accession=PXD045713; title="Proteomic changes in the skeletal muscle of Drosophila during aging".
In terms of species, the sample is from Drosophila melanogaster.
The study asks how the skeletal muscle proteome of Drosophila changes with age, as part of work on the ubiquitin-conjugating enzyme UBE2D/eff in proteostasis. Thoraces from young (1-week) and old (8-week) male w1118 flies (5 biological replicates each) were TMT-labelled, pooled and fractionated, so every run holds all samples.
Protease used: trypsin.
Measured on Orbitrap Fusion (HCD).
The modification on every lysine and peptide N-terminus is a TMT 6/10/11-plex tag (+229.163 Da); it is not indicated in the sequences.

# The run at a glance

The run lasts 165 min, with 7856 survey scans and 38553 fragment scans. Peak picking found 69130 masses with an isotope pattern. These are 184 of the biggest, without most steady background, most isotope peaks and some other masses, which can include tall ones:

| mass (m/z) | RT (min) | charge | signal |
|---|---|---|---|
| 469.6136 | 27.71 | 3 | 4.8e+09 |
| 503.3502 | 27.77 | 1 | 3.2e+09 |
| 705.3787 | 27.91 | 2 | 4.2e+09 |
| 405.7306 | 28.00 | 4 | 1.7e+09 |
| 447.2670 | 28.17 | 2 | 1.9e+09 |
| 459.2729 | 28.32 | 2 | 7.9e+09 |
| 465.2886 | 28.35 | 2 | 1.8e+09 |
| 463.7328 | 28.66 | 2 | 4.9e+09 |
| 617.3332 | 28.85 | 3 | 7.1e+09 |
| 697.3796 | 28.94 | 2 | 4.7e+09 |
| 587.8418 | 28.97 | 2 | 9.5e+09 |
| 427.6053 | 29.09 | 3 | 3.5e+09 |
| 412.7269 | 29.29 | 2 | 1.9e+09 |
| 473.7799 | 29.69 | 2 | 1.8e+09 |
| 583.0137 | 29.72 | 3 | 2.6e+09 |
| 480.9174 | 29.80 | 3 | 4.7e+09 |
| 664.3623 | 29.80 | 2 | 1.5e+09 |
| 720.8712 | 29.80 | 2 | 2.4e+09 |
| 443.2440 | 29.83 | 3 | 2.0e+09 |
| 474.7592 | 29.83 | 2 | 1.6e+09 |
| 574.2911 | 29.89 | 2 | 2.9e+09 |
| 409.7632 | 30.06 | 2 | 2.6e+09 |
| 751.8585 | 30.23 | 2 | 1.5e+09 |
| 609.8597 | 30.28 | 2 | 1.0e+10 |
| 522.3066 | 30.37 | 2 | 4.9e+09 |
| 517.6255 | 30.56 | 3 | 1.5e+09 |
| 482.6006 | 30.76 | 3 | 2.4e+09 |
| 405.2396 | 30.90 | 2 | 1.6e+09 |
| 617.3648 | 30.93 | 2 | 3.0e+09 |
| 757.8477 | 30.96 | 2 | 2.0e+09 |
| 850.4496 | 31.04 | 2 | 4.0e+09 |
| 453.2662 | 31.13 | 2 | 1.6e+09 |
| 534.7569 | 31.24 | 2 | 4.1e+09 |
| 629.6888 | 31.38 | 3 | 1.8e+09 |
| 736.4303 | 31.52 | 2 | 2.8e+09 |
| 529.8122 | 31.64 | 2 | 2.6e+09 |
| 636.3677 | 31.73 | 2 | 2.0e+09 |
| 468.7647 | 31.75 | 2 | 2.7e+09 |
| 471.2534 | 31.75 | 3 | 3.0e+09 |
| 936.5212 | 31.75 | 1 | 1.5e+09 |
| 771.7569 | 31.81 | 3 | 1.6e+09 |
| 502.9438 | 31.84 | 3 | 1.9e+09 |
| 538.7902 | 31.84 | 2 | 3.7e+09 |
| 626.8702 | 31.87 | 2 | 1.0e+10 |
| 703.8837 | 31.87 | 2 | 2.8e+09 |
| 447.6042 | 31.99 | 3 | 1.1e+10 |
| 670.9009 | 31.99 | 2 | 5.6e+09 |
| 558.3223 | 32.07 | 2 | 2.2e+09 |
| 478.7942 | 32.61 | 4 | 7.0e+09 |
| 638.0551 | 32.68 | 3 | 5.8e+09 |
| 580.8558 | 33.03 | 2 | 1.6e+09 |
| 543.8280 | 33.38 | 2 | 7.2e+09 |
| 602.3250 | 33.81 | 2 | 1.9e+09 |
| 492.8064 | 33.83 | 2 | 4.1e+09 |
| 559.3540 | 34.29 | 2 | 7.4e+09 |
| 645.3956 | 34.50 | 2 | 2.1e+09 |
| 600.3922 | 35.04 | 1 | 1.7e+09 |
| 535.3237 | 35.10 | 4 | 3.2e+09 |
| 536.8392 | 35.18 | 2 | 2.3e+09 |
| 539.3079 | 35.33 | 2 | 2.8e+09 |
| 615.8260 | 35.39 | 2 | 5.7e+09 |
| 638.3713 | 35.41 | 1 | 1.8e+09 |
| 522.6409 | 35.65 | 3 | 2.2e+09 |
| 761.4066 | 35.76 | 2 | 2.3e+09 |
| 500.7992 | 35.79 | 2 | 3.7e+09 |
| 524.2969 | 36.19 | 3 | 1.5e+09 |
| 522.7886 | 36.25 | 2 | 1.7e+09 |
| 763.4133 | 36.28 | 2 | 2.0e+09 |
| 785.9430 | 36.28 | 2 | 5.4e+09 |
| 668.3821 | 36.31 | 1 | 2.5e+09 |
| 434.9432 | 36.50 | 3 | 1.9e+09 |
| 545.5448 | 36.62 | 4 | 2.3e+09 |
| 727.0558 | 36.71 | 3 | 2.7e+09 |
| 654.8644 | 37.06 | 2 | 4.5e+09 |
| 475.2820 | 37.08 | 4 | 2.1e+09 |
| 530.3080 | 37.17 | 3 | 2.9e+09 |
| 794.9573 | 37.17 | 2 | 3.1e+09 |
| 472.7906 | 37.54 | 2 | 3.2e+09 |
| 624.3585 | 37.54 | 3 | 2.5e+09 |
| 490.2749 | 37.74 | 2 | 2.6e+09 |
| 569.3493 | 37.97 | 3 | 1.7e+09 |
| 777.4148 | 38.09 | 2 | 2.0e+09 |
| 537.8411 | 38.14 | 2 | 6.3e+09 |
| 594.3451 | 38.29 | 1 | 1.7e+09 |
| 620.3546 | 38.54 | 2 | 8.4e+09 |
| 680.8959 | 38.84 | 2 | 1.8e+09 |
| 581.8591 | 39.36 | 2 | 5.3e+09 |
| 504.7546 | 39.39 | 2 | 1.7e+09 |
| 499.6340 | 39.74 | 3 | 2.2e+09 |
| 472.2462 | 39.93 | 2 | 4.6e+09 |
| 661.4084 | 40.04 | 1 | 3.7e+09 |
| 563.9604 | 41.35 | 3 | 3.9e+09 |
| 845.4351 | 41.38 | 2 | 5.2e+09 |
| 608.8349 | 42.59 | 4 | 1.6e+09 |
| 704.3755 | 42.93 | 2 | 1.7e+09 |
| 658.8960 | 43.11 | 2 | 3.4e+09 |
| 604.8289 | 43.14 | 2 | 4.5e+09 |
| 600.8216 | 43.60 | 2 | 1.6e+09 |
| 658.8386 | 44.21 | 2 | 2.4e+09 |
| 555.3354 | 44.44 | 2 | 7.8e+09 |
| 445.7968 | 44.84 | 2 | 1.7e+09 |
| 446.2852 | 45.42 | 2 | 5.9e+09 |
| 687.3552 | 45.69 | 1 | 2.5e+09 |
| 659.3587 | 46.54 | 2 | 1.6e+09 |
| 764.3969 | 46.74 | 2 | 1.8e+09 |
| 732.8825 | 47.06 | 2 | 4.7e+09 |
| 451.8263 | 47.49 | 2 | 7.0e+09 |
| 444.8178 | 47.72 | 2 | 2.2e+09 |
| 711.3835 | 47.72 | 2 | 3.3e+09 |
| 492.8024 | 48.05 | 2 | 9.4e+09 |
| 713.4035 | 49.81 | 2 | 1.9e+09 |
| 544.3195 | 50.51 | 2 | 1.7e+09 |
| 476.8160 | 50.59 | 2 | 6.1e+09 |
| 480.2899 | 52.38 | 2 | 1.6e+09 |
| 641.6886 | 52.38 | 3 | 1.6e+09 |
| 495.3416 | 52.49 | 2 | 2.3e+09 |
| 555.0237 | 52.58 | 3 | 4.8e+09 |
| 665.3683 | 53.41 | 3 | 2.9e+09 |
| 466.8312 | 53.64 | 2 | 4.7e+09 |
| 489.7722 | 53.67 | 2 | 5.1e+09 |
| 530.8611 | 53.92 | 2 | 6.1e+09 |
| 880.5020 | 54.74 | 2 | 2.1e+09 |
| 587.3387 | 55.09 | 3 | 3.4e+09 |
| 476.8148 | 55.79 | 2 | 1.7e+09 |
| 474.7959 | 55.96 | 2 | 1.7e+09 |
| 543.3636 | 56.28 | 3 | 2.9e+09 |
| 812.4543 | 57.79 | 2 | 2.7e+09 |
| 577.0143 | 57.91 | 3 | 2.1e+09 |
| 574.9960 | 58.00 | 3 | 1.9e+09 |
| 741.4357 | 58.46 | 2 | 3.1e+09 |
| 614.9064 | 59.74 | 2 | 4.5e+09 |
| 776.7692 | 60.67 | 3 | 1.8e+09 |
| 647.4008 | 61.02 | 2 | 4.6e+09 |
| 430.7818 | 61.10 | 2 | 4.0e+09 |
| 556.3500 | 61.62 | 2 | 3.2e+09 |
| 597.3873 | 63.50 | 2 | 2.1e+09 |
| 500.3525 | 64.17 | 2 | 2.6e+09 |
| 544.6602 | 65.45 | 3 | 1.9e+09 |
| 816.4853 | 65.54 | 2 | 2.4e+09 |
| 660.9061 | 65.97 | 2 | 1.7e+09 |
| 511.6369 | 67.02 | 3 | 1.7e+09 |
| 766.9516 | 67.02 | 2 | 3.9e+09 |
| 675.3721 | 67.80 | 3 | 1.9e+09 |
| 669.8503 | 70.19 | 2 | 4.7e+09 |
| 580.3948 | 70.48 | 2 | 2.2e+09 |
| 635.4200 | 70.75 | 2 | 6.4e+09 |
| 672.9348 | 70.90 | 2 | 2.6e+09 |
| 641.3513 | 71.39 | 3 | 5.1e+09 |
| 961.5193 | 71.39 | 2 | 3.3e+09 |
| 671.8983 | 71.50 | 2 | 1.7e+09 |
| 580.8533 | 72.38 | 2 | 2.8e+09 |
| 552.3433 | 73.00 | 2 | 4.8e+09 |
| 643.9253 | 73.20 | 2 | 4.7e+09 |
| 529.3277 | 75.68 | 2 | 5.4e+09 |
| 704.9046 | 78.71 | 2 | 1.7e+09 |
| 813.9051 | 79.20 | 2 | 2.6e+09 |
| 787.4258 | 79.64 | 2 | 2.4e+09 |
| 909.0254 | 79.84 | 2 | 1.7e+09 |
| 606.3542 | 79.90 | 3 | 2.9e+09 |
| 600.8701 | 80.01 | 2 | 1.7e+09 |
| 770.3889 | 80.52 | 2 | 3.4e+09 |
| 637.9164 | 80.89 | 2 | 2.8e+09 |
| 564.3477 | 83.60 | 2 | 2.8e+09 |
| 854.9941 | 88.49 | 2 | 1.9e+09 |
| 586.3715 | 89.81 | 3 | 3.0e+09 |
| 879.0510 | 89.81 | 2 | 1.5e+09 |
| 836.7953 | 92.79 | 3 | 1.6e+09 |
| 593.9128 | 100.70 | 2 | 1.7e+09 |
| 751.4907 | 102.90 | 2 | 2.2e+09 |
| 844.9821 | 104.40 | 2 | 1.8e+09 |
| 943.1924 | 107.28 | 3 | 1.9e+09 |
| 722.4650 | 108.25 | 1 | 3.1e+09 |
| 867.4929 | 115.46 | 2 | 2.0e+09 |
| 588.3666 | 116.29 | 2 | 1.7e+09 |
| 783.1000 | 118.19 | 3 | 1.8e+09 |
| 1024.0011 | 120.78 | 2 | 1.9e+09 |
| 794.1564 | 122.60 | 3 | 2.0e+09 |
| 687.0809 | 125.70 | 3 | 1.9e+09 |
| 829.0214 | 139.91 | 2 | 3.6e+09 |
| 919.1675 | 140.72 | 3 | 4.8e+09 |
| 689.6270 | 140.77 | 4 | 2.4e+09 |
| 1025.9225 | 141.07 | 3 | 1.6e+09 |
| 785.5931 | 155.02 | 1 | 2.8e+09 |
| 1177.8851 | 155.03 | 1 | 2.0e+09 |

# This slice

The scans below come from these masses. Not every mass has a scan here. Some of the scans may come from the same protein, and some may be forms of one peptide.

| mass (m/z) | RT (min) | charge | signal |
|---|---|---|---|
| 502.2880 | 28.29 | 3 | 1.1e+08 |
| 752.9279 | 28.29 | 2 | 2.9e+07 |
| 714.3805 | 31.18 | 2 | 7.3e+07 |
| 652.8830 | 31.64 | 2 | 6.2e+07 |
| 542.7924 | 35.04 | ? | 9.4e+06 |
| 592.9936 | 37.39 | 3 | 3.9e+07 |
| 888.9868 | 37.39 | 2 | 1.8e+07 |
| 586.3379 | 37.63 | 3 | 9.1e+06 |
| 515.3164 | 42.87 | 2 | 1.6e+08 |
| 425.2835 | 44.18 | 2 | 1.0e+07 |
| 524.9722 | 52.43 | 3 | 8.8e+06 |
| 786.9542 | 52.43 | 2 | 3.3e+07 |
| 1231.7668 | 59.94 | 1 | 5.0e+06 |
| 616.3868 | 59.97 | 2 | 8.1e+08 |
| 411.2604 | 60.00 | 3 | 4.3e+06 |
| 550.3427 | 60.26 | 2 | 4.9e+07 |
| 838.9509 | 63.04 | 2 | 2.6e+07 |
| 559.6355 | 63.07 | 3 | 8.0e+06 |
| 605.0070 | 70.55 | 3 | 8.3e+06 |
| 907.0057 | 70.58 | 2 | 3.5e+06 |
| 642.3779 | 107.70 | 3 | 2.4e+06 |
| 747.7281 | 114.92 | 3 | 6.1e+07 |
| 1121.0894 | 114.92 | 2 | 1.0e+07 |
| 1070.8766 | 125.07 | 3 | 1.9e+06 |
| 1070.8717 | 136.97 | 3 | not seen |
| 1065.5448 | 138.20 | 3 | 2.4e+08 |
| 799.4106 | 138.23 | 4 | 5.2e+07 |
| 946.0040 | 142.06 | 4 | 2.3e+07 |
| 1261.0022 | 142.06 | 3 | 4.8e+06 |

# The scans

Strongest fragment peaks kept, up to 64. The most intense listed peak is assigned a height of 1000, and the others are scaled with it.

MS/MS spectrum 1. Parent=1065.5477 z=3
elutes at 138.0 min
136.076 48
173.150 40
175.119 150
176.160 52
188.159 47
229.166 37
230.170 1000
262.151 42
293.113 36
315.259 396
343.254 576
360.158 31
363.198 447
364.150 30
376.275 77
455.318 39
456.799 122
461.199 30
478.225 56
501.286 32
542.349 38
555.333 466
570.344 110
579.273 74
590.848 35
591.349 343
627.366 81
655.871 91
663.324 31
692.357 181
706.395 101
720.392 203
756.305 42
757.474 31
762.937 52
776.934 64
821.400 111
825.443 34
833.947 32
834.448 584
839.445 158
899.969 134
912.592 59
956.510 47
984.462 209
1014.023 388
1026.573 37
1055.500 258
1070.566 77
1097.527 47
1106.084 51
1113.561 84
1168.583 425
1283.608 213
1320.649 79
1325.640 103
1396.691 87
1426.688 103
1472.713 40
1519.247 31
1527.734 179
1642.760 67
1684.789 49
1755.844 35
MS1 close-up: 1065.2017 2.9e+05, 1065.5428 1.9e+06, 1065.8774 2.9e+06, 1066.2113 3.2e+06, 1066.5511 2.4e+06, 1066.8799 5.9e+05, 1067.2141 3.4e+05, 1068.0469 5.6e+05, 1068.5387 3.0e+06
Top hit: LPDKPGDEELDMLDLAYELTDTSR, probability 99%
Peak labels: immonium Y (136.08), y1 (175.12), tag ion (230.17), y2 (262.15), internal YE (293.11), a1 (315.26), b1 (343.25), internal LDM (360.16), y3 (363.20), internal AYE (364.15), internal KP (455.32), b4++ (456.80), y4-NH3 (461.20), y4 (478.23), b3 (555.33), internal PDK (570.34), y5 (579.27), b7++ (591.35), internal DKPG (627.37), b8++ (655.87), y6 (692.36), b9++ (720.39), b10++ (776.93), y7 (821.40), b11-H2O++ (825.44), b11++ (834.45), internal PDKPGD (839.45), b12++ (899.97), b4 (912.59), b13++ (956.51), y8 (984.46), b14++ (1014.02), y9 (1055.50), b15++ (1070.57), b16++ (1106.08), y10 (1168.58), y11 (1283.61), y21++ (1320.65), y12 (1396.69), y23++ (1426.69), y13 (1527.73), y14 (1642.76), y15 (1755.84)

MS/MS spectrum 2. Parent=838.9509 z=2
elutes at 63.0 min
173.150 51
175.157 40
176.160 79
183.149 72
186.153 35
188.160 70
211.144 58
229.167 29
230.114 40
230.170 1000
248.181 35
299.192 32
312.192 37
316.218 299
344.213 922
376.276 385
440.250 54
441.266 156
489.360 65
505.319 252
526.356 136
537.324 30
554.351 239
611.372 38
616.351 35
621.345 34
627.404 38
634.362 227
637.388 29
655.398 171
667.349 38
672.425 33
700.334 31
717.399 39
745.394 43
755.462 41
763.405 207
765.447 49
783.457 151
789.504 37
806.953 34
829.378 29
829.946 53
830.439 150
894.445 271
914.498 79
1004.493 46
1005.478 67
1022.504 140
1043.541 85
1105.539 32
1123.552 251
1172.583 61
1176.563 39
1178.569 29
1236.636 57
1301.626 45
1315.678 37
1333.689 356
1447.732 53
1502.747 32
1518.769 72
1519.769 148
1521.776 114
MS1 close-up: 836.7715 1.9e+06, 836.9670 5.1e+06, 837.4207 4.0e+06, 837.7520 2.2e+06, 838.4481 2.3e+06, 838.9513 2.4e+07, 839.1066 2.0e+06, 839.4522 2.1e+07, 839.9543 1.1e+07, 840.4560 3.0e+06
Top hit: NPLTQMEEEK, probability 99%
Peak labels: internal PL-CO (183.15), internal PL (211.14), internal TQ (230.11), tag ion (230.17), internal PLT (312.19), a1 (316.22), b1 (344.21), y1 (376.28), internal PLTQ (440.25), b2 (441.27), y2 (505.32), a3 (526.36), b3-NH3 (537.32), b3 (554.35), y3-H2O (616.35), a4 (627.40), y3 (634.36), b4-H2O (637.39), b4 (655.40), y9++ (667.35), internal PLTQME (700.33), y4-H2O (745.39), a5 (755.46), y4 (763.41), b5-H2O (765.45), b5 (783.46), precursor-H2O++ (829.95), precursor-NH3++ (830.44), y5 (894.45), b6 (914.50), y6-H2O (1004.49), y6-NH3 (1005.48), y6 (1022.50), b7 (1043.54), y7-H2O (1105.54), y7 (1123.55), b8 (1172.58), y8 (1236.64), b9 (1301.63), y9-H2O (1315.68), y9 (1333.69)

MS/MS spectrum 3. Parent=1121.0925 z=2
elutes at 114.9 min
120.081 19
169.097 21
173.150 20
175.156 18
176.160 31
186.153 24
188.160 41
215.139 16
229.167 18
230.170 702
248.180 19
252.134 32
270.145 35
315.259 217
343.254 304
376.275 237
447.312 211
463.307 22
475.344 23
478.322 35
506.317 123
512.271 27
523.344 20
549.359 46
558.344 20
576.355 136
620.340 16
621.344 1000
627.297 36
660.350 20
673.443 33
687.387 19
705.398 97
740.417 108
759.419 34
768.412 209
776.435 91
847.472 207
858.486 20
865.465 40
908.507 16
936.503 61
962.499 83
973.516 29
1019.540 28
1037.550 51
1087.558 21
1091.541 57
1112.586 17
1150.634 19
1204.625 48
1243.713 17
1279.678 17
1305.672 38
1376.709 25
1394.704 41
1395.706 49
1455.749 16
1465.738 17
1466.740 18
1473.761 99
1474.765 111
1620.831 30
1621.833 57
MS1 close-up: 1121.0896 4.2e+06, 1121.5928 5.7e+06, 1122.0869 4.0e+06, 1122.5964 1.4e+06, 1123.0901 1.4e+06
Top hit: IYDFPATLEDAAEEAK, probability 99%
Peak labels: immonium F (120.08), internal PA (169.10), internal TL (215.14), tag ion (230.17), internal PAT-H2O (252.13), internal PAT (270.15), a1 (315.26), b1 (343.25), y1 (376.28), y2 (447.31), a2 (478.32), b2 (506.32), internal PATLE (512.27), y3-H2O (558.34), y3 (576.36), b3 (621.34), internal PATLED (627.30), y4-H2O (687.39), y4 (705.40), a4 (740.42), b4 (768.41), y5 (776.44), y6 (847.47), b5 (865.47), a6 (908.51), b6 (936.50), y7 (962.50), b7-H2O (1019.54), b7 (1037.55), y8 (1091.54), b8 (1150.63), y9 (1204.63), b9 (1279.68), y10 (1305.67), y11 (1376.71), b10 (1394.70), b10 iso1 (1395.71), y12-H2O (1455.75), b11 (1465.74), b11 iso1 (1466.74), y12 (1473.76), y12 iso1 (1474.77), y13 (1620.83), y13 iso1 (1621.83)

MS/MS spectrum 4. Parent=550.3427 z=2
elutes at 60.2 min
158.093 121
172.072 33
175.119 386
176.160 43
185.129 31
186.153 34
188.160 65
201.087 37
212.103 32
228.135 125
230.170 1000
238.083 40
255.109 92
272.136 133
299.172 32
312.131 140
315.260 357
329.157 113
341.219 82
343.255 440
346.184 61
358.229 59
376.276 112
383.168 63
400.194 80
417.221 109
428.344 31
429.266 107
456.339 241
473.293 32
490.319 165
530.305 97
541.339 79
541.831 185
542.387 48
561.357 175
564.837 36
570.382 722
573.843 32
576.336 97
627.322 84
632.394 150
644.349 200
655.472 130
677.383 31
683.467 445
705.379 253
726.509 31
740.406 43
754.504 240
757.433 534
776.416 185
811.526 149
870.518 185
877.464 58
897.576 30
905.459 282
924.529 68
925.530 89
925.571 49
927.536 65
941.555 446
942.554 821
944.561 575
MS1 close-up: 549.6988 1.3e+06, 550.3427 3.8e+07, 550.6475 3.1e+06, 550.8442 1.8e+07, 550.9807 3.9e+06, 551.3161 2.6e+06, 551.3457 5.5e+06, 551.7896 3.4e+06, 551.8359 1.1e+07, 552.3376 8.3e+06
Top hit: ILNLAGNR, probability 99%
Peak labels: y1-NH3 (158.09), internal GN (172.07), y1 (175.12), internal LA (185.13), internal LN (228.14), tag ion (230.17), y2-NH3 (272.14), internal NLA (299.17), a1 (315.26), y3-NH3 (329.16), internal LNL (341.22), b1 (343.26), y3 (346.18), y4-NH3 (400.19), y4 (417.22), a2 (428.34), b2 (456.34), y5 (530.31), precursor-H2O++ (541.34), precursor-NH3++ (541.83), a3 (542.39), b3 (570.38), y6-NH3 (627.32), y6 (644.35), a4 (655.47), b4 (683.47), a5 (726.51), y7-NH3 (740.41), b5 (754.50), y7 (757.43), b6 (811.53), a7 (897.58), b7 (925.57)

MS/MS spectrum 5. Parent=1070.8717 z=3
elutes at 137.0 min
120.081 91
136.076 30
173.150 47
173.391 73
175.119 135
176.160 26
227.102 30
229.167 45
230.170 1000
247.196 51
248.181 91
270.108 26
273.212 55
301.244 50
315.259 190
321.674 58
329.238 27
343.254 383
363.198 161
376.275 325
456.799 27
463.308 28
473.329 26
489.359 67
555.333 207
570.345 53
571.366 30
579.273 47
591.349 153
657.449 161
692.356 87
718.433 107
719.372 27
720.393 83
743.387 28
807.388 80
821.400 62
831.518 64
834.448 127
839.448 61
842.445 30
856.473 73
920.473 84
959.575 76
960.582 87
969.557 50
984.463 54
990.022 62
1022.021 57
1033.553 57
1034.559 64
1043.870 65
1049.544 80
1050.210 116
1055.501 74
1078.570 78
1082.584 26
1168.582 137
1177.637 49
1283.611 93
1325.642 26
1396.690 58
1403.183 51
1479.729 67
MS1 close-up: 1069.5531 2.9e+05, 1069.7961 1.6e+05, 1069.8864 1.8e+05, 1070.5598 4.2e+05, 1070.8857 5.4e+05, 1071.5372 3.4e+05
Compared with scan 1, the neutral mass is about 15.97 Da heavier. Recurring here: that scan's y5, y6, y7, y8, y9, y10, y11 and y12. Moved by the same mass, divided by the ion's charge: that scan's b14++ to 1022.02, b15++ to 1078.57.
Top hit: LPDKPGDEELDM(ox)LDLAYELTDTSR, probability 99%
Peak labels: immonium Y (136.08), y1 (175.12), tag ion (230.17), internal PGD (270.11), a1 (315.26), b1 (343.25), y3 (363.20), b4++ (456.80), b3 (555.33), internal PDK (570.35), y5 (579.27), b7++ (591.35), y6 (692.36), b9++ (720.39), y7 (821.40), b11++ (834.45), internal PDKPGD (839.45), y8 (984.46), b14++ (1022.02), precursor-CH4SO+++ (1049.54), y9 (1055.50), b15++ (1078.57), y10 (1168.58), y11 (1283.61), y12 (1396.69), y13-CH4SO (1479.73)

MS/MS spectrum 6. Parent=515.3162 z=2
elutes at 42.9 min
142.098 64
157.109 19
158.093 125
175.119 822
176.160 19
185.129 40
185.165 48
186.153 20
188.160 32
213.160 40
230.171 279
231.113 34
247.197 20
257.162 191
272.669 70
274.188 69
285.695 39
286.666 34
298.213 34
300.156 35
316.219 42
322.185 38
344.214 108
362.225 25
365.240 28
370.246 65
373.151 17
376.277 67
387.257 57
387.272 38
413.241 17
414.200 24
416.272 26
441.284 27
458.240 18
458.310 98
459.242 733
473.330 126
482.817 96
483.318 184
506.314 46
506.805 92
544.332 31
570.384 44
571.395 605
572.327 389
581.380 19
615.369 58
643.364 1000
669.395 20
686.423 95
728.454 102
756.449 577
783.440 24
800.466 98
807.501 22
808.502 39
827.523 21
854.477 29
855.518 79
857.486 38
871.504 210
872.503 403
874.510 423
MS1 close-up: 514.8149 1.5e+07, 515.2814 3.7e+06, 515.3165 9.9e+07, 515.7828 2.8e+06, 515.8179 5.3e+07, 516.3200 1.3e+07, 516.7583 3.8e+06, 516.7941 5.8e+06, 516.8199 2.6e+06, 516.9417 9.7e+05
Top hit: NDIAIVR, probability 75% / NDIALVR, probability 20%
These differ only by I and L, which have the same mass.
Peak labels, assuming the first: y1-H2O (157.11), y1-NH3 (158.09), y1 (175.12), internal IA (185.13), internal IV-CO (185.17), internal IV (213.16), tag ion (230.17), y2-NH3 (257.16), y2 (274.19), internal IAI (298.21), internal DIA (300.16), a1 (316.22), b1 (344.21), y3-NH3 (370.25), y3 (387.27), internal DIAI (413.24), y4-NH3 (441.28), y4 (458.31), b2 (459.24), precursor-H2O++ (506.31), precursor-NH3++ (506.81), a3 (544.33), y5 (571.40), b3 (572.33), a4 (615.37), b4 (643.36), y6-NH3 (669.40), y6 (686.42), a5 (728.45), b5 (756.45), a6 (827.52), b6 (855.52)

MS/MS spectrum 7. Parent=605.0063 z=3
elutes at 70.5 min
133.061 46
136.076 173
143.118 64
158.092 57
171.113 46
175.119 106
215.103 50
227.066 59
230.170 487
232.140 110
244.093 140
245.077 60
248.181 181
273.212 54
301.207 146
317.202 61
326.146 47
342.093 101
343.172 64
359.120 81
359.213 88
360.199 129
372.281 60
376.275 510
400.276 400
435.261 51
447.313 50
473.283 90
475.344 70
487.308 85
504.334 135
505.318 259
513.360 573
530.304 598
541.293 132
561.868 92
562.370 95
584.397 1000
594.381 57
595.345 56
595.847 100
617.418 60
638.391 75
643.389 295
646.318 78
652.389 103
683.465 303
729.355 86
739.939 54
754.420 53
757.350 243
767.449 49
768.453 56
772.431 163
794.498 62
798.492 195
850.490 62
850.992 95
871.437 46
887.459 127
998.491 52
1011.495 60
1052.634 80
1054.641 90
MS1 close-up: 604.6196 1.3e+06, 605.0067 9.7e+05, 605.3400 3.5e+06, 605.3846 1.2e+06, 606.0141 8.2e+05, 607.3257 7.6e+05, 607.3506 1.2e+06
Top hit: AVIAVDQDELGIQGR, probability 99%
Peak labels: internal AV-CO (143.12), y1-NH3 (158.09), internal AV (171.11), y1 (175.12), internal VD (215.10), internal DE-H2O (227.07), tag ion (230.17), y2 (232.14), internal DQ (244.09), internal DE (245.08), a1 (273.21), b1 (301.21), y3-NH3 (343.17), internal DQD (359.12), y3 (360.20), a2 (372.28), b2 (400.28), y4 (473.28), b3 (513.36), y5 (530.30), b4 (584.40), y6 (643.39), b5 (683.47), y7-H2O (754.42), y7 (772.43), b6 (798.49), y8 (887.46), y9-NH3 (998.49)

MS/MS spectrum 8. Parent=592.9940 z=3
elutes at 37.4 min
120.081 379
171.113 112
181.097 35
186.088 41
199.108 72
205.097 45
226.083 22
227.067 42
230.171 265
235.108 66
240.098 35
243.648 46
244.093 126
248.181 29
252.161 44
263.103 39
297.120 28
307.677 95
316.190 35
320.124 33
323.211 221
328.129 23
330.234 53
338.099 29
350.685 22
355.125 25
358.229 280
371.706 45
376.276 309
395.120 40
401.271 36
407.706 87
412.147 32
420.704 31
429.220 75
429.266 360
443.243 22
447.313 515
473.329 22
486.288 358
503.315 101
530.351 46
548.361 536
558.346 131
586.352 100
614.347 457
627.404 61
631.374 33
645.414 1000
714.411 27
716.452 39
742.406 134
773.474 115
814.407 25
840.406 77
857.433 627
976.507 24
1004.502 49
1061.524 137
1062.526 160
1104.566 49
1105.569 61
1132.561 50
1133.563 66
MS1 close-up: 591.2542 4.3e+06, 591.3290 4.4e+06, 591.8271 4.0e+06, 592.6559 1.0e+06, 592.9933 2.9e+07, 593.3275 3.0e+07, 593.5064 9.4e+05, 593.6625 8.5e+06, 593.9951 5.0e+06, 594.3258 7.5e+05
Top hit: QAGQQDFGAPTAK, probability 99%
Peak labels: immonium F (120.08), internal PT-CO (171.11), internal PT-H2O (181.10), internal GQ (186.09), internal PT (199.11), internal FG (205.10), tag ion (230.17), internal DF-CO (235.11), internal QD (244.09), internal DF (263.10), internal DFG (320.12), y4++ (323.21), a1 (330.23), b1 (358.23), y1 (376.28), a2 (401.27), b2 (429.27), y2 (447.31), b3 (486.29), y3-H2O (530.35), y3 (548.36), a4 (586.35), b4 (614.35), y4-H2O (627.40), y4 (645.41), a5 (714.41), y5 (716.45), b5 (742.41), y6 (773.47), b6-NH3 (840.41), b6 (857.43), a7 (976.51), b7 (1004.50), b8 (1061.52), b8 iso1 (1062.53), a9 (1104.57), a9 iso1 (1105.57), b9 (1132.56), b9 iso1 (1133.56)

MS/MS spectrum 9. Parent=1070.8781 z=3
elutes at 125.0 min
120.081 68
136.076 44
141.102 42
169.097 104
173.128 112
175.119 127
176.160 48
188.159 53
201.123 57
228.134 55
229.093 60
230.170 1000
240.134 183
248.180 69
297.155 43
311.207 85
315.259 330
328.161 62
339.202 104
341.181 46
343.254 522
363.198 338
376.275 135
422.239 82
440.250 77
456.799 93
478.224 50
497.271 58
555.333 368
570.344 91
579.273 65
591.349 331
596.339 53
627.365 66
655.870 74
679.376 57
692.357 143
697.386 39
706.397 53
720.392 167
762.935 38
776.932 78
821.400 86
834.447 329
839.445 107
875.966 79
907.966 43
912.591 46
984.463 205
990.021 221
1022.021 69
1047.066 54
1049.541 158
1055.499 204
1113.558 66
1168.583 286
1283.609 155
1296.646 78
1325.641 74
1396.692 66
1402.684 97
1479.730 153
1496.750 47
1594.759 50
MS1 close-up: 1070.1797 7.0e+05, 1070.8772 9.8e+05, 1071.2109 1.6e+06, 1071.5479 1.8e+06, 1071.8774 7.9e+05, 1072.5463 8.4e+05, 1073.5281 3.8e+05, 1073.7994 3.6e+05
Same precursor as scan 5, but 12 min earlier. Shared peaks include scan 5's y5, y6, y7, y8, y9, y10, y11 and y12.
Top hit: LPDKPGDEELDM(ox)LDLAYELTDTSR, probability 99%
Peak labels: immonium Y (136.08), y1 (175.12), tag ion (230.17), a1 (315.26), b1 (343.25), y3 (363.20), b4++ (456.80), y4 (478.22), b3 (555.33), internal PDK (570.34), y5 (579.27), b7++ (591.35), internal DKPG (627.37), b8++ (655.87), y6 (692.36), b9++ (720.39), b10++ (776.93), y7 (821.40), b11++ (834.45), internal PDKPGD (839.45), b12++ (907.97), b4 (912.59), y8 (984.46), b14++ (1022.02), precursor-CH4SO+++ (1049.54), y9 (1055.50), y10 (1168.58), y11 (1283.61), y12 (1396.69), y13-CH4SO (1479.73), y14-CH4SO (1594.76)

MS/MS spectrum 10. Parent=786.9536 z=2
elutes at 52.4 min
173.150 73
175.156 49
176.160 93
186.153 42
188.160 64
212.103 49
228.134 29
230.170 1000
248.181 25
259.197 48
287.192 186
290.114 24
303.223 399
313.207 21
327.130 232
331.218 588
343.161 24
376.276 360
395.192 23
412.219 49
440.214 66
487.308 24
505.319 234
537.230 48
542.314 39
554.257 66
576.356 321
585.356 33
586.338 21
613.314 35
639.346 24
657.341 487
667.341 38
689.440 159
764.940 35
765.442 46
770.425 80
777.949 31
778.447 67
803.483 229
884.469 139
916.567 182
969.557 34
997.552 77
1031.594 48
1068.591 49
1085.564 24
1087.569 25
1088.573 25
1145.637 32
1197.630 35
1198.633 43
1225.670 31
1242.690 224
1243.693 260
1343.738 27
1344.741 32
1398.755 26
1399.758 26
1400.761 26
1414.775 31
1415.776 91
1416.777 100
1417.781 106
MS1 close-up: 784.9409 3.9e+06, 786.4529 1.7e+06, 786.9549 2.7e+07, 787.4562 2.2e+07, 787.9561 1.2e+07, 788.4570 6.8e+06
Top hit: TPNDINLAEK, probability 99%
Peak labels: internal PN (212.10), internal IN (228.13), tag ion (230.17), a1 (303.22), internal PND (327.13), b1 (331.22), internal NDI (343.16), y1 (376.28), internal PNDI (440.21), y2-H2O (487.31), y2 (505.32), b3 (542.31), internal PNDIN (554.26), y3 (576.36), b4 (657.34), internal PNDINL (667.34), y4 (689.44), b5 (770.43), precursor-H2O++ (777.95), precursor-NH3++ (778.45), y5 (803.48), b6 (884.47), y6 (916.57), a7 (969.56), b7 (997.55), y7 (1031.59), b8 (1068.59), y8 (1145.64), b9 (1197.63), b9 iso1 (1198.63), y9-NH3 (1225.67), y9 (1242.69), y9 iso1 (1243.69)

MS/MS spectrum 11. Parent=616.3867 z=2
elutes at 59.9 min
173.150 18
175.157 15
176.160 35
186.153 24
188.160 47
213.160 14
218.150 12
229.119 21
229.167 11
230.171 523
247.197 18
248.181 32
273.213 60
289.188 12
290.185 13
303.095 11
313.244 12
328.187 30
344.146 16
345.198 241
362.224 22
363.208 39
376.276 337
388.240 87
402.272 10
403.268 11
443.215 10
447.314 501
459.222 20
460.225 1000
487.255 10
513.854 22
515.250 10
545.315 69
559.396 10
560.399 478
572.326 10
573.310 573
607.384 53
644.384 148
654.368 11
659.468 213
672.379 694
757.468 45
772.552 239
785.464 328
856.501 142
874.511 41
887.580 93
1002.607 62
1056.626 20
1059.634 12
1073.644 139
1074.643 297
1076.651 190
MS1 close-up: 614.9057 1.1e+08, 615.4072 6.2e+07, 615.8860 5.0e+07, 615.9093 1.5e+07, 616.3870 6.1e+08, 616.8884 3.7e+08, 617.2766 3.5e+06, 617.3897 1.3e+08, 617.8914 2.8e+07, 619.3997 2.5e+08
Top hit: DDLVIAK, probability 99%
Peak labels: internal LV (213.16), internal DL (229.12), tag ion (230.17), internal DLV (328.19), b1 (345.20), y1 (376.28), y2 (447.31), b2 (460.23), a3 (545.32), y3 (560.40), b3 (573.31), precursor-H2O++ (607.38), a4 (644.38), b4-H2O (654.37), y4 (659.47), b4 (672.38), a5 (757.47), y5 (772.55), b5 (785.46), b6 (856.50), y6 (887.58)

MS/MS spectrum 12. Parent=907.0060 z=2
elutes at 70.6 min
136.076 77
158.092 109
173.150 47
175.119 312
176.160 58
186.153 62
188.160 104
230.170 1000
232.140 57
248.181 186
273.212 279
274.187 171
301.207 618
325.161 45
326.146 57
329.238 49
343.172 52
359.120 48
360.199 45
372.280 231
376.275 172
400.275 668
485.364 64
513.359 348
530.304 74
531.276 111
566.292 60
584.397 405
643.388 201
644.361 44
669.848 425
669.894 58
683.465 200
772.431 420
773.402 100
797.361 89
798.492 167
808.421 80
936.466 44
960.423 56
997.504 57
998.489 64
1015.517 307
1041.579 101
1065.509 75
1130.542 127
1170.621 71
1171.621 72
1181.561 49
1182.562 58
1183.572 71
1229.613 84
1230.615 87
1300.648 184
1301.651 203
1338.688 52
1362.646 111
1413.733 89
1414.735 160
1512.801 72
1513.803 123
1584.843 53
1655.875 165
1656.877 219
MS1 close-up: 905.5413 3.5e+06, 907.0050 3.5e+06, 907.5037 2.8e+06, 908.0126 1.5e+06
The same neutral mass as scan 7, at another charge and at about the same time. Recurring here: scan 7's b5, b6, y1, y2, y3, y5, y6 and y7.
Top hit: AVIAVDQDELGIQGR, probability 99%
Peak labels: y1-NH3 (158.09), y1 (175.12), tag ion (230.17), y2 (232.14), a1 (273.21), b1 (301.21), y3-NH3 (343.17), internal DQD (359.12), y3 (360.20), a2 (372.28), b2 (400.28), a3 (485.36), b3 (513.36), y5 (530.30), b4 (584.40), y6 (643.39), b5 (683.47), y7 (772.43), b6 (798.49), y9-H2O (997.50), y9-NH3 (998.49), y9 (1015.52), b8 (1041.58), y10 (1130.54), b9 (1170.62), b9 iso1 (1171.62), y11 (1229.61), y11 iso1 (1230.62), y12 (1300.65), y12 iso1 (1301.65), y13 (1413.73), y14 (1512.80), y14 iso1 (1513.80)

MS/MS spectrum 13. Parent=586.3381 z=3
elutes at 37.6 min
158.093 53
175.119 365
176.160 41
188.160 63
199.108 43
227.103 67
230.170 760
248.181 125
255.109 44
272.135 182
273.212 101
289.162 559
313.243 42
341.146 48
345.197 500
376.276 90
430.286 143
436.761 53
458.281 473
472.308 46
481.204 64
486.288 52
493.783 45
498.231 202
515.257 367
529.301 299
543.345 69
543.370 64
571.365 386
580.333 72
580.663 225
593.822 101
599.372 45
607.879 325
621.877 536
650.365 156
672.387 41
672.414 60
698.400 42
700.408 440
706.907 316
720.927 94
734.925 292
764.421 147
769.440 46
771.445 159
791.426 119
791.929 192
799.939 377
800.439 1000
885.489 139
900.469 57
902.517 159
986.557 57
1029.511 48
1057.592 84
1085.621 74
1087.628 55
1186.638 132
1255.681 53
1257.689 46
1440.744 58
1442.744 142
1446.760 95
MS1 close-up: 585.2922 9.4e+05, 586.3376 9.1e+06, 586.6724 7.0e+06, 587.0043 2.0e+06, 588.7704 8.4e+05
Top hit: DLIEANKPENR, probability 99%
Peak labels: y1-NH3 (158.09), y1 (175.12), internal PE-CO (199.11), internal PE (227.10), tag ion (230.17), y2-NH3 (272.14), y2 (289.16), internal PEN (341.15), b1 (345.20), a2 (430.29), y5++ (436.76), b2 (458.28), internal NK (472.31), y6++ (493.78), y4-NH3 (498.23), y4 (515.26), y7++ (529.30), internal ANK (543.35), a3 (543.37), b3 (571.37), precursor-H2O+++ (580.33), precursor-NH3+++ (580.66), y8++ (593.82), b7++ (621.88), y9++ (650.37), internal EANK (672.39), a4 (672.41), y10-NH3++ (698.40), b4 (700.41), y10++ (706.91), b9++ (734.93), b5 (771.45), b6 (885.49), y6 (986.56), y7 (1057.59), y8 (1186.64)

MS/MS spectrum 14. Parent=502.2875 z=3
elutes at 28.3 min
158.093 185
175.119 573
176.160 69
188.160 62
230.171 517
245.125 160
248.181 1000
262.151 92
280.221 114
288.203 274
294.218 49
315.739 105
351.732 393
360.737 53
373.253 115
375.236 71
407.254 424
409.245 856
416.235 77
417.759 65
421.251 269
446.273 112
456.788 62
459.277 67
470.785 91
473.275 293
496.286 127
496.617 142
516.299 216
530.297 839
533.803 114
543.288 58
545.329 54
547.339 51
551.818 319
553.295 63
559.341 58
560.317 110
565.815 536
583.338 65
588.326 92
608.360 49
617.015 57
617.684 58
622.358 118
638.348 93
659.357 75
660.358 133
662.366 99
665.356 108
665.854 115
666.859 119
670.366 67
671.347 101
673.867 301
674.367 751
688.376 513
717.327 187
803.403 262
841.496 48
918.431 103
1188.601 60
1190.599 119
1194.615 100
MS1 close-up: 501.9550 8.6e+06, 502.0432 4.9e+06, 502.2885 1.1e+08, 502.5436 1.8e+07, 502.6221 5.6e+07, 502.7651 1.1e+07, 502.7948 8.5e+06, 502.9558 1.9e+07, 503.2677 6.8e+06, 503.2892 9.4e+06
Top hit: KDDQNALSR, probability 99%
Peak labels: y1-NH3 (158.09), y1 (175.12), tag ion (230.17), y2-NH3 (245.13), y2 (262.15), b1++ (294.22), b2++ (351.73), y3 (375.24), b3++ (409.25), y4 (446.27), b4++ (473.28), precursor-H2O+++ (496.29), precursor-NH3+++ (496.62), b5++ (530.30), y5-NH3 (543.29), y5 (560.32), b6++ (565.82), b7++ (622.36), y6-H2O (670.37), y6-NH3 (671.35), y6 (688.38), y7 (803.40), y8 (918.43)

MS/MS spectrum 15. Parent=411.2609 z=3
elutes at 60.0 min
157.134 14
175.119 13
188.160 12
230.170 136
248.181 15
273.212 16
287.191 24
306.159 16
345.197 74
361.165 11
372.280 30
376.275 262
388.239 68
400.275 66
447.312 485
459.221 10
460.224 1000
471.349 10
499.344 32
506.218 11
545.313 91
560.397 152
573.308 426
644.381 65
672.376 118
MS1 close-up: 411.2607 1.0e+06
Same neutral mass as scan 11, in a different charge state and at about the same time. Recurring here: scan 11's b1, b2, b3, b4, y1, y2 and y3.
Top hit: DDLVIAK, probability 99%
Peak labels: tag ion (230.17), b1 (345.20), y1 (376.28), y2 (447.31), b2 (460.22), a3 (545.31), y3 (560.40), b3 (573.31), a4 (644.38), b4 (672.38)

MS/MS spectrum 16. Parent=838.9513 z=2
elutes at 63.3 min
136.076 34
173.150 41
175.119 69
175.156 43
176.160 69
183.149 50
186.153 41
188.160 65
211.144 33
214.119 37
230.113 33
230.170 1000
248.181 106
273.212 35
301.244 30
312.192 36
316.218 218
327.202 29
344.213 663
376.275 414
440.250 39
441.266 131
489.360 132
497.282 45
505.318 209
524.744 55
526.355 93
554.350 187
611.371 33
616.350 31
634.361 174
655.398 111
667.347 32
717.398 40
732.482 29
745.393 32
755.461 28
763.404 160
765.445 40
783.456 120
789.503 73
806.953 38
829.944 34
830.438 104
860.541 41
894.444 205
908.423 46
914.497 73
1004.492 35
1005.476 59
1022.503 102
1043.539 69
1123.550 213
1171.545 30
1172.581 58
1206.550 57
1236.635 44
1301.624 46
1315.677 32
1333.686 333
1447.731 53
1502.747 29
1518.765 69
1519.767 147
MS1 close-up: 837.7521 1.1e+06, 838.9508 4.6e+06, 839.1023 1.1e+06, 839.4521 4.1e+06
Same precursor as scan 2 and at about the same time. The peaks in common include scan 2's y3, y4, y5, y6, y7, y8, y9 and y9++.
Top hit: NPLTQMEEEK, probability 99%
Peak labels: internal PL-CO (183.15), internal PL (211.14), internal TQ (230.11), tag ion (230.17), internal PLT (312.19), a1 (316.22), b1 (344.21), y1 (376.28), internal PLTQ (440.25), b2 (441.27), y2 (505.32), a3 (526.36), b3 (554.35), y3-H2O (616.35), y3 (634.36), b4 (655.40), y9++ (667.35), y4-H2O (745.39), a5 (755.46), y4 (763.40), b5-H2O (765.45), b5 (783.46), precursor-H2O++ (829.94), precursor-NH3++ (830.44), y5 (894.44), b6 (914.50), y6-H2O (1004.49), y6-NH3 (1005.48), y6 (1022.50), b7 (1043.54), y7 (1123.55), b8 (1172.58), y8 (1236.64), b9 (1301.62), y9-H2O (1315.68), y9 (1333.69)
Probably mixed in: VM(ox)TDTDTGASISTEAGGSVLK, 3+, precursor 838.77. Ions: y2 (489.36), y5 (732.48), y6 (789.50), y7 (860.54), b6 (908.42)

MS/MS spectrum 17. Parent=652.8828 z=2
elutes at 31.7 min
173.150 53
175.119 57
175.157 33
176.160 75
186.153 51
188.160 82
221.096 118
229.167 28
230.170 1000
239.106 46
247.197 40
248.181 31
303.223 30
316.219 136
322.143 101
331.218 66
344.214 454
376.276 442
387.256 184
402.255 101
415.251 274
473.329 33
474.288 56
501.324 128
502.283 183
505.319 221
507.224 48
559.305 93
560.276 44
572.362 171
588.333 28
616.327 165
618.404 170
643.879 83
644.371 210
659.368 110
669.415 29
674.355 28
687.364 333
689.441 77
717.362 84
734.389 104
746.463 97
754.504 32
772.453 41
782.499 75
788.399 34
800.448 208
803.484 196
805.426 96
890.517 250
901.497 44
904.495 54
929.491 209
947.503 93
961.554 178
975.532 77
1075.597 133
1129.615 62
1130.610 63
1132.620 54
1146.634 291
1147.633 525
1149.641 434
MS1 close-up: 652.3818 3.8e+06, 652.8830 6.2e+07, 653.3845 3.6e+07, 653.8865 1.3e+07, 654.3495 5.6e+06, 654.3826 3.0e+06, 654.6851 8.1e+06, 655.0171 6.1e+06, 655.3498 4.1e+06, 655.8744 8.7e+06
Top hit: NASGGALEK, probability 99%
Peak labels: tag ion (230.17), a1 (316.22), b1 (344.21), y1 (376.28), a2 (387.26), b2 (415.25), a3 (474.29), b3 (502.28), y2 (505.32), b4 (559.31), a5 (588.33), b5 (616.33), y3 (618.40), precursor-H2O++ (643.88), precursor-NH3++ (644.37), a6 (659.37), b6 (687.36), y4 (689.44), y5 (746.46), a7 (772.45), b7 (800.45), y6 (803.48), y7 (890.52), a8 (901.50), b8 (929.49), y8 (961.55)

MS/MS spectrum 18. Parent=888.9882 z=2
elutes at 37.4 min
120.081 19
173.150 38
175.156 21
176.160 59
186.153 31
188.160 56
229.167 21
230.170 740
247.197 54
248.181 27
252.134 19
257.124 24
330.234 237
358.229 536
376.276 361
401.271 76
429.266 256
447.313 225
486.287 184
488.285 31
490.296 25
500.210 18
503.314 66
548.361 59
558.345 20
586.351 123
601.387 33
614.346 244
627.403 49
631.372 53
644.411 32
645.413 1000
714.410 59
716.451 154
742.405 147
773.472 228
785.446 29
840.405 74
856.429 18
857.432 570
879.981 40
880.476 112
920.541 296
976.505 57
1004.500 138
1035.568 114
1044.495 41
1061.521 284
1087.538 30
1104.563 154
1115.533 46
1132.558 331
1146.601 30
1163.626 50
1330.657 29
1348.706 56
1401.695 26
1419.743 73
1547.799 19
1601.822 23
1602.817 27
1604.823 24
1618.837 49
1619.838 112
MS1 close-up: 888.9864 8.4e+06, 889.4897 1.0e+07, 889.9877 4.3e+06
Same neutral mass as scan 8, at another charge and at about the same time. Recurring here: scan 8's b8, b9, y1, y2, y3, y4, y5 and y6.
Top hit: QAGQQDFGAPTAK, probability 99%
Peak labels: immonium F (120.08), tag ion (230.17), internal QQ (257.12), a1 (330.23), b1 (358.23), y1 (376.28), a2 (401.27), b2 (429.27), y2 (447.31), b3 (486.29), y3 (548.36), a4 (586.35), b4 (614.35), y4-H2O (627.40), y4 (645.41), a5 (714.41), y5 (716.45), b5 (742.41), y6 (773.47), b6-NH3 (840.41), b6 (857.43), precursor-H2O++ (879.98), precursor-NH3++ (880.48), y7 (920.54), a7 (976.51), b7 (1004.50), y8 (1035.57), b8-NH3 (1044.50), b8 (1061.52), a9 (1104.56), b9-NH3 (1115.53), b9 (1132.56), y9-NH3 (1146.60), y9 (1163.63), b11 (1330.66), y11 (1348.71), b12 (1401.70), y12 (1419.74)

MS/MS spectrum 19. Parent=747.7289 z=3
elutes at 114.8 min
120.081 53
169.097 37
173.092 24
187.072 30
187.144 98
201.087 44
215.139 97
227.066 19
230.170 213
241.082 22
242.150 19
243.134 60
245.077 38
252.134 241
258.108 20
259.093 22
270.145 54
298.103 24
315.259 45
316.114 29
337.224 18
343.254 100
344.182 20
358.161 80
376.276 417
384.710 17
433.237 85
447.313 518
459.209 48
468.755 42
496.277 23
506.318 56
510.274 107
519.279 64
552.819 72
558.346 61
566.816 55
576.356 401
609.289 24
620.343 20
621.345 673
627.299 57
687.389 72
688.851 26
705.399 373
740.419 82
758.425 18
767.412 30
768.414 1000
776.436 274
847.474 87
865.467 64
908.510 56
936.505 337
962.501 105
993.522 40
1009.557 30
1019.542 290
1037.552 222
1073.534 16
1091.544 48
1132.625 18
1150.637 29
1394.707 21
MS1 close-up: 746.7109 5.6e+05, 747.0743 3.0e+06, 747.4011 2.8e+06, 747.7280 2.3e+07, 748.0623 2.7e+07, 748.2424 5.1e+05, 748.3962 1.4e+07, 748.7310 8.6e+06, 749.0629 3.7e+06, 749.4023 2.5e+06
The same neutral mass as scan 3, at another charge and at about the same time. The peaks in common include scan 3's y1, y2, y3, y4, y5, y6, y7 and y8.
Top hit: IYDFPATLEDAAEEAK, probability 99%
Peak labels: immonium F (120.08), internal PA (169.10), internal AT (173.09), internal DA (187.07), internal TL-CO (187.14), internal AE (201.09), internal TL (215.14), internal ED-H2O (227.07), tag ion (230.17), internal EE-H2O (241.08), internal LE (243.13), internal ED (245.08), internal PAT-H2O (252.13), internal DAA (258.11), internal EE (259.09), internal PAT (270.15), internal EDA-H2O (298.10), a1 (315.26), internal EDA (316.11), b1 (343.25), internal TLE (344.18), internal LED (358.16), y1 (376.28), y2 (447.31), internal TLED (459.21), b2 (506.32), y3-H2O (558.35), y3 (576.36), b3 (621.35), internal PATLED (627.30), y4-H2O (687.39), y4 (705.40), a4 (740.42), y5-H2O (758.43), b4 (768.41), y5 (776.44), y6 (847.47), b5 (865.47), a6 (908.51), b6 (936.51), y7 (962.50), a7 (1009.56), b7-H2O (1019.54), b7 (1037.55), y8-H2O (1073.53), y8 (1091.54), b8-H2O (1132.63), b8 (1150.64), b10 (1394.71)

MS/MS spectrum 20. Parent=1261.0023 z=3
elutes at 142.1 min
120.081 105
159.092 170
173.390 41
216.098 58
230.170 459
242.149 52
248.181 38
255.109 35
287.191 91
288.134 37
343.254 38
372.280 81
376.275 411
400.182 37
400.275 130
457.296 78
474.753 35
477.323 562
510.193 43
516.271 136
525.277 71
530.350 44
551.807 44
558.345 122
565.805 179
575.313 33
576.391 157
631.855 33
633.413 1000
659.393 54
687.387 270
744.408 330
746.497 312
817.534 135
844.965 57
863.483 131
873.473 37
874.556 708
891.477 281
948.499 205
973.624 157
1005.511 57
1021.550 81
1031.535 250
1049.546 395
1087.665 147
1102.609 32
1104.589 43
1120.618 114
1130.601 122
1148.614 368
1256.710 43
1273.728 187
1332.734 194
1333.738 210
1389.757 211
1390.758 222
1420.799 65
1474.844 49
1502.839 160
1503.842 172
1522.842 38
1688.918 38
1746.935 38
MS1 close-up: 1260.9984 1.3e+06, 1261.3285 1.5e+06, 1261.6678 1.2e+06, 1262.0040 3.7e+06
Top hit: GIGTEGFGTVLAGLWGAGNGTNTFGENVGAIGVTK, probability 99%
Peak labels: immonium F (120.08), immonium W (159.09), internal TN (216.10), tag ion (230.17), internal LAG (242.15), b1 (287.19), a2 (372.28), y1 (376.28), internal GENV (400.18), b2 (400.28), b3 (457.30), y2 (477.32), a4 (530.35), b4 (558.35), y3 (576.39), y4 (633.41), a5 (659.39), b5 (687.39), b6 (744.41), y5 (746.50), y6 (817.53), a7 (863.48), b7-H2O (873.47), y7 (874.56), b7 (891.48), b8 (948.50), y8 (973.62), a9 (1021.55), b9-H2O (1031.54), b9 (1049.55), y9 (1087.67), a10 (1120.62), b10-H2O (1130.60), b10 (1148.61), y11-NH3 (1256.71), y11 (1273.73), b12 (1332.73), b12 iso1 (1333.74), b13 (1389.76), b13 iso1 (1390.76), y12 (1420.80), a14 (1474.84), b14 (1502.84), y13-H2O (1503.84), b15 (1688.92)

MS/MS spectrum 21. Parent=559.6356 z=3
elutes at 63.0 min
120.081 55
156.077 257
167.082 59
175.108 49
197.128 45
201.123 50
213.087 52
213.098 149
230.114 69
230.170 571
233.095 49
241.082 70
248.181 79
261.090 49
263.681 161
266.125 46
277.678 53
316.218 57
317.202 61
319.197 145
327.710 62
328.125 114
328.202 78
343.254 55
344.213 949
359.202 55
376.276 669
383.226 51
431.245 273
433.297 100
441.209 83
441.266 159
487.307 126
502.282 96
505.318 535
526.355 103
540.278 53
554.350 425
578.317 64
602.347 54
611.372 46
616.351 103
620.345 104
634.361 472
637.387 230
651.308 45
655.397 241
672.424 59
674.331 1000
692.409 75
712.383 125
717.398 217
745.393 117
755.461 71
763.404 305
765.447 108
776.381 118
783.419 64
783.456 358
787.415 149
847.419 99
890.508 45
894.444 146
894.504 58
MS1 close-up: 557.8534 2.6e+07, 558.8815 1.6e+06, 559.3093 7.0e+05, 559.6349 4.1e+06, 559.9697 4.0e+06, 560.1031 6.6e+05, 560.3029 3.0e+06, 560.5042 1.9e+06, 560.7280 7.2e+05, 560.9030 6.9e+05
The same neutral mass as scan 2, at another charge and at about the same time. Recurring here: scan 2's b3, b4, b5, y1, y2, y3, y4 and y5.
Top hit: NPLTQMEEEK, probability 99%
Peak labels: internal TQ (230.11), tag ion (230.17), internal ME-CO (233.10), internal ME (261.09), a1 (316.22), b1 (344.21), y1 (376.28), b2 (441.27), y2-H2O (487.31), y2 (505.32), a3 (526.36), b3 (554.35), y3-H2O (616.35), y3 (634.36), b4-H2O (637.39), b4 (655.40), y4-H2O (745.39), a5 (755.46), y4 (763.40), b5-H2O (765.45), b5 (783.46), y5 (894.44)

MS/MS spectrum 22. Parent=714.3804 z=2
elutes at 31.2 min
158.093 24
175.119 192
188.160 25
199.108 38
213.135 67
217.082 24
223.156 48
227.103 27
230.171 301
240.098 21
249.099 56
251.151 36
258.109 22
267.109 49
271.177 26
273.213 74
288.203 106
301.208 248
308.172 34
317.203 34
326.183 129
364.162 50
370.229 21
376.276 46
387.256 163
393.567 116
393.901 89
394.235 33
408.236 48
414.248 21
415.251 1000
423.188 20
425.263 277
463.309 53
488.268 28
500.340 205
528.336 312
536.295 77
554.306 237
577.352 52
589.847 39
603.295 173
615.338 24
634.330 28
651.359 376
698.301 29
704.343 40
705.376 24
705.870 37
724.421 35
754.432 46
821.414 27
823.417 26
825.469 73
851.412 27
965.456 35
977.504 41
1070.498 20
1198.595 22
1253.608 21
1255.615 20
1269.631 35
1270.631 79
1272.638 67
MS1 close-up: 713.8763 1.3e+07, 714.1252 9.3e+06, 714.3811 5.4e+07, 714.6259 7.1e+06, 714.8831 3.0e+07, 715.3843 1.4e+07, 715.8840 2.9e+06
Top hit: SGNDTFNSK, probability 90%
Peak labels: tag ion (230.17), b1 (317.20), y1 (376.28), y2 (463.31), b3 (488.27), y3 (577.35), b4 (603.30), b5 (704.34), precursor-H2O++ (705.38), precursor-NH3++ (705.87), y4 (724.42), a6 (823.42), y5 (825.47), b6 (851.41), b7 (965.46)

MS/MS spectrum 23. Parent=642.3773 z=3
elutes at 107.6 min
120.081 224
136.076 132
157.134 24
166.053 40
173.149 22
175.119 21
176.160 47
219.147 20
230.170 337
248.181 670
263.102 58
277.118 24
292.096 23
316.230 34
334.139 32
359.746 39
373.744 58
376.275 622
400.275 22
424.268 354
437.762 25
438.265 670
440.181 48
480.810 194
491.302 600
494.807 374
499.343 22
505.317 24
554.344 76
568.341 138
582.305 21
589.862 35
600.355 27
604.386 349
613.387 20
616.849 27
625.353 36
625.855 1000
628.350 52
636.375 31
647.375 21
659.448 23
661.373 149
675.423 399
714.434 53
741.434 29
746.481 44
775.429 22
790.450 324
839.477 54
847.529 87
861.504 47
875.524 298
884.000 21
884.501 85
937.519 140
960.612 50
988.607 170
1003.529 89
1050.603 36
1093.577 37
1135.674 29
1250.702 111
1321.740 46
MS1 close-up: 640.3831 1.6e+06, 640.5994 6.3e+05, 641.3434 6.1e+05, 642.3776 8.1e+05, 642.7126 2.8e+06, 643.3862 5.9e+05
Top hit: no reliable match

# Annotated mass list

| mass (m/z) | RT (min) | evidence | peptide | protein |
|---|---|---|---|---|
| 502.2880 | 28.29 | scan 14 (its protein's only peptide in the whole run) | KDDQNALSR | Lamtor1 (rests on one peptide) |
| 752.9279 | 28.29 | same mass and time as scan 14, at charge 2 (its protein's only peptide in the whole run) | KDDQNALSR | Lamtor1 (rests on one peptide) |
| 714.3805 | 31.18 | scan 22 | SGNDTFNSK | MTOR-associated protein MEAK7 (Q9VM22) |
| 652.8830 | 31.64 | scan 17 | NASGGALEK | MTOR-associated protein MEAK7 (Q9VM22) |
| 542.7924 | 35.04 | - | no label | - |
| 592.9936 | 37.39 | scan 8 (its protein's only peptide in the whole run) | QAGQQDFGAPTAK | Immediate early response 3-interacting protein 1 (Q9VTE1) (rests on one peptide) |
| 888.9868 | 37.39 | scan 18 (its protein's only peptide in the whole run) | QAGQQDFGAPTAK | Immediate early response 3-interacting protein 1 (Q9VTE1) (rests on one peptide) |
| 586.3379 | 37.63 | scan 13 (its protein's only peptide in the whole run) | DLIEANKPENR | Purple acid phosphatase (Q9VZ57) (rests on one peptide) |
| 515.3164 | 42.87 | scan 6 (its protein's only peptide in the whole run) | NDIAIVR (I or L uncertain) | Phenoloxidase-activating factor 2 (Q9VW19) (rests on one peptide) |
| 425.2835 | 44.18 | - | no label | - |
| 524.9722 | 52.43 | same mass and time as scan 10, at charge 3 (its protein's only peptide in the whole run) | TPNDINLAEK | Uncharacterized protein, isoform C (A8DY95) (rests on one peptide) |
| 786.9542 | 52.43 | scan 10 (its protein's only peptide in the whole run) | TPNDINLAEK | Uncharacterized protein, isoform C (A8DY95) (rests on one peptide) |
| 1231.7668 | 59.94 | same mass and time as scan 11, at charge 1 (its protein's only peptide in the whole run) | DDLVIAK | IP04554p (Q4QPU9) (rests on one peptide) |
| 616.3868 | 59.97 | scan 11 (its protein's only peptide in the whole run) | DDLVIAK | IP04554p (Q4QPU9) (rests on one peptide) |
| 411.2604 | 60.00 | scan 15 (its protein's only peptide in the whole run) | DDLVIAK | IP04554p (Q4QPU9) (rests on one peptide) |
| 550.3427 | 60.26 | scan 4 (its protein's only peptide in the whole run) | ILNLAGNR | ltl (rests on one peptide) |
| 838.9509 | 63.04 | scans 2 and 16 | NPLTQMEEEK | pnut |
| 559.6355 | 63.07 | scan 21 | NPLTQMEEEK | pnut |
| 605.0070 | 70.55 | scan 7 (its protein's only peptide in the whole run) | AVIAVDQDELGIQGR | Alpha-galactosidase (Q7K127) (rests on one peptide) |
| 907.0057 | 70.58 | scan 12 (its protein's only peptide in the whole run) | AVIAVDQDELGIQGR | Alpha-galactosidase (Q7K127) (rests on one peptide) |
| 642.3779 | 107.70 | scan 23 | no label | - |
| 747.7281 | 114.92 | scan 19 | IYDFPATLEDAAEEAK | pnut |
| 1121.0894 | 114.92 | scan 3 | IYDFPATLEDAAEEAK | pnut |
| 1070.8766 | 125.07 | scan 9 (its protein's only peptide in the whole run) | LPDKPGDEELDM(ox)LDLAYELTDTSR | Fdx2 (rests on one peptide) |
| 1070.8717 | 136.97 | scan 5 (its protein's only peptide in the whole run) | LPDKPGDEELDM(ox)LDLAYELTDTSR | Fdx2 (rests on one peptide) |
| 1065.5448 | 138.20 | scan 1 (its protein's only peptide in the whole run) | LPDKPGDEELDMLDLAYELTDTSR | Fdx2 (rests on one peptide) |
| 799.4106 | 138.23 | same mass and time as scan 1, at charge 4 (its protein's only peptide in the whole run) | LPDKPGDEELDMLDLAYELTDTSR | Fdx2 (rests on one peptide) |
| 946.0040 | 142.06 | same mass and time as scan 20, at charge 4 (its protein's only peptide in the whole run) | GIGTEGFGTVLAGLWGAGNGTNTFGENVGAIGVTK | LD30822p (Q9VH02) (rests on one peptide) |
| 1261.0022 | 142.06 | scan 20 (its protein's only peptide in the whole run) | GIGTEGFGTVLAGLWGAGNGTNTFGENVGAIGVTK | LD30822p (Q9VH02) (rests on one peptide) |

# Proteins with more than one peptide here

- Scans 2, 3, 16, 19 and 21: 2 peptides of Protein peanut (pnut, P40797). These scans cover residues 315-330 and 425-434 of its 539 residues.
- Scans 17 and 22: 2 peptides of MTOR-associated protein MEAK7 (Dmel\CG5149, Q9VM22). These scans cover residues 28-36 and 106-114 of its 448 residues.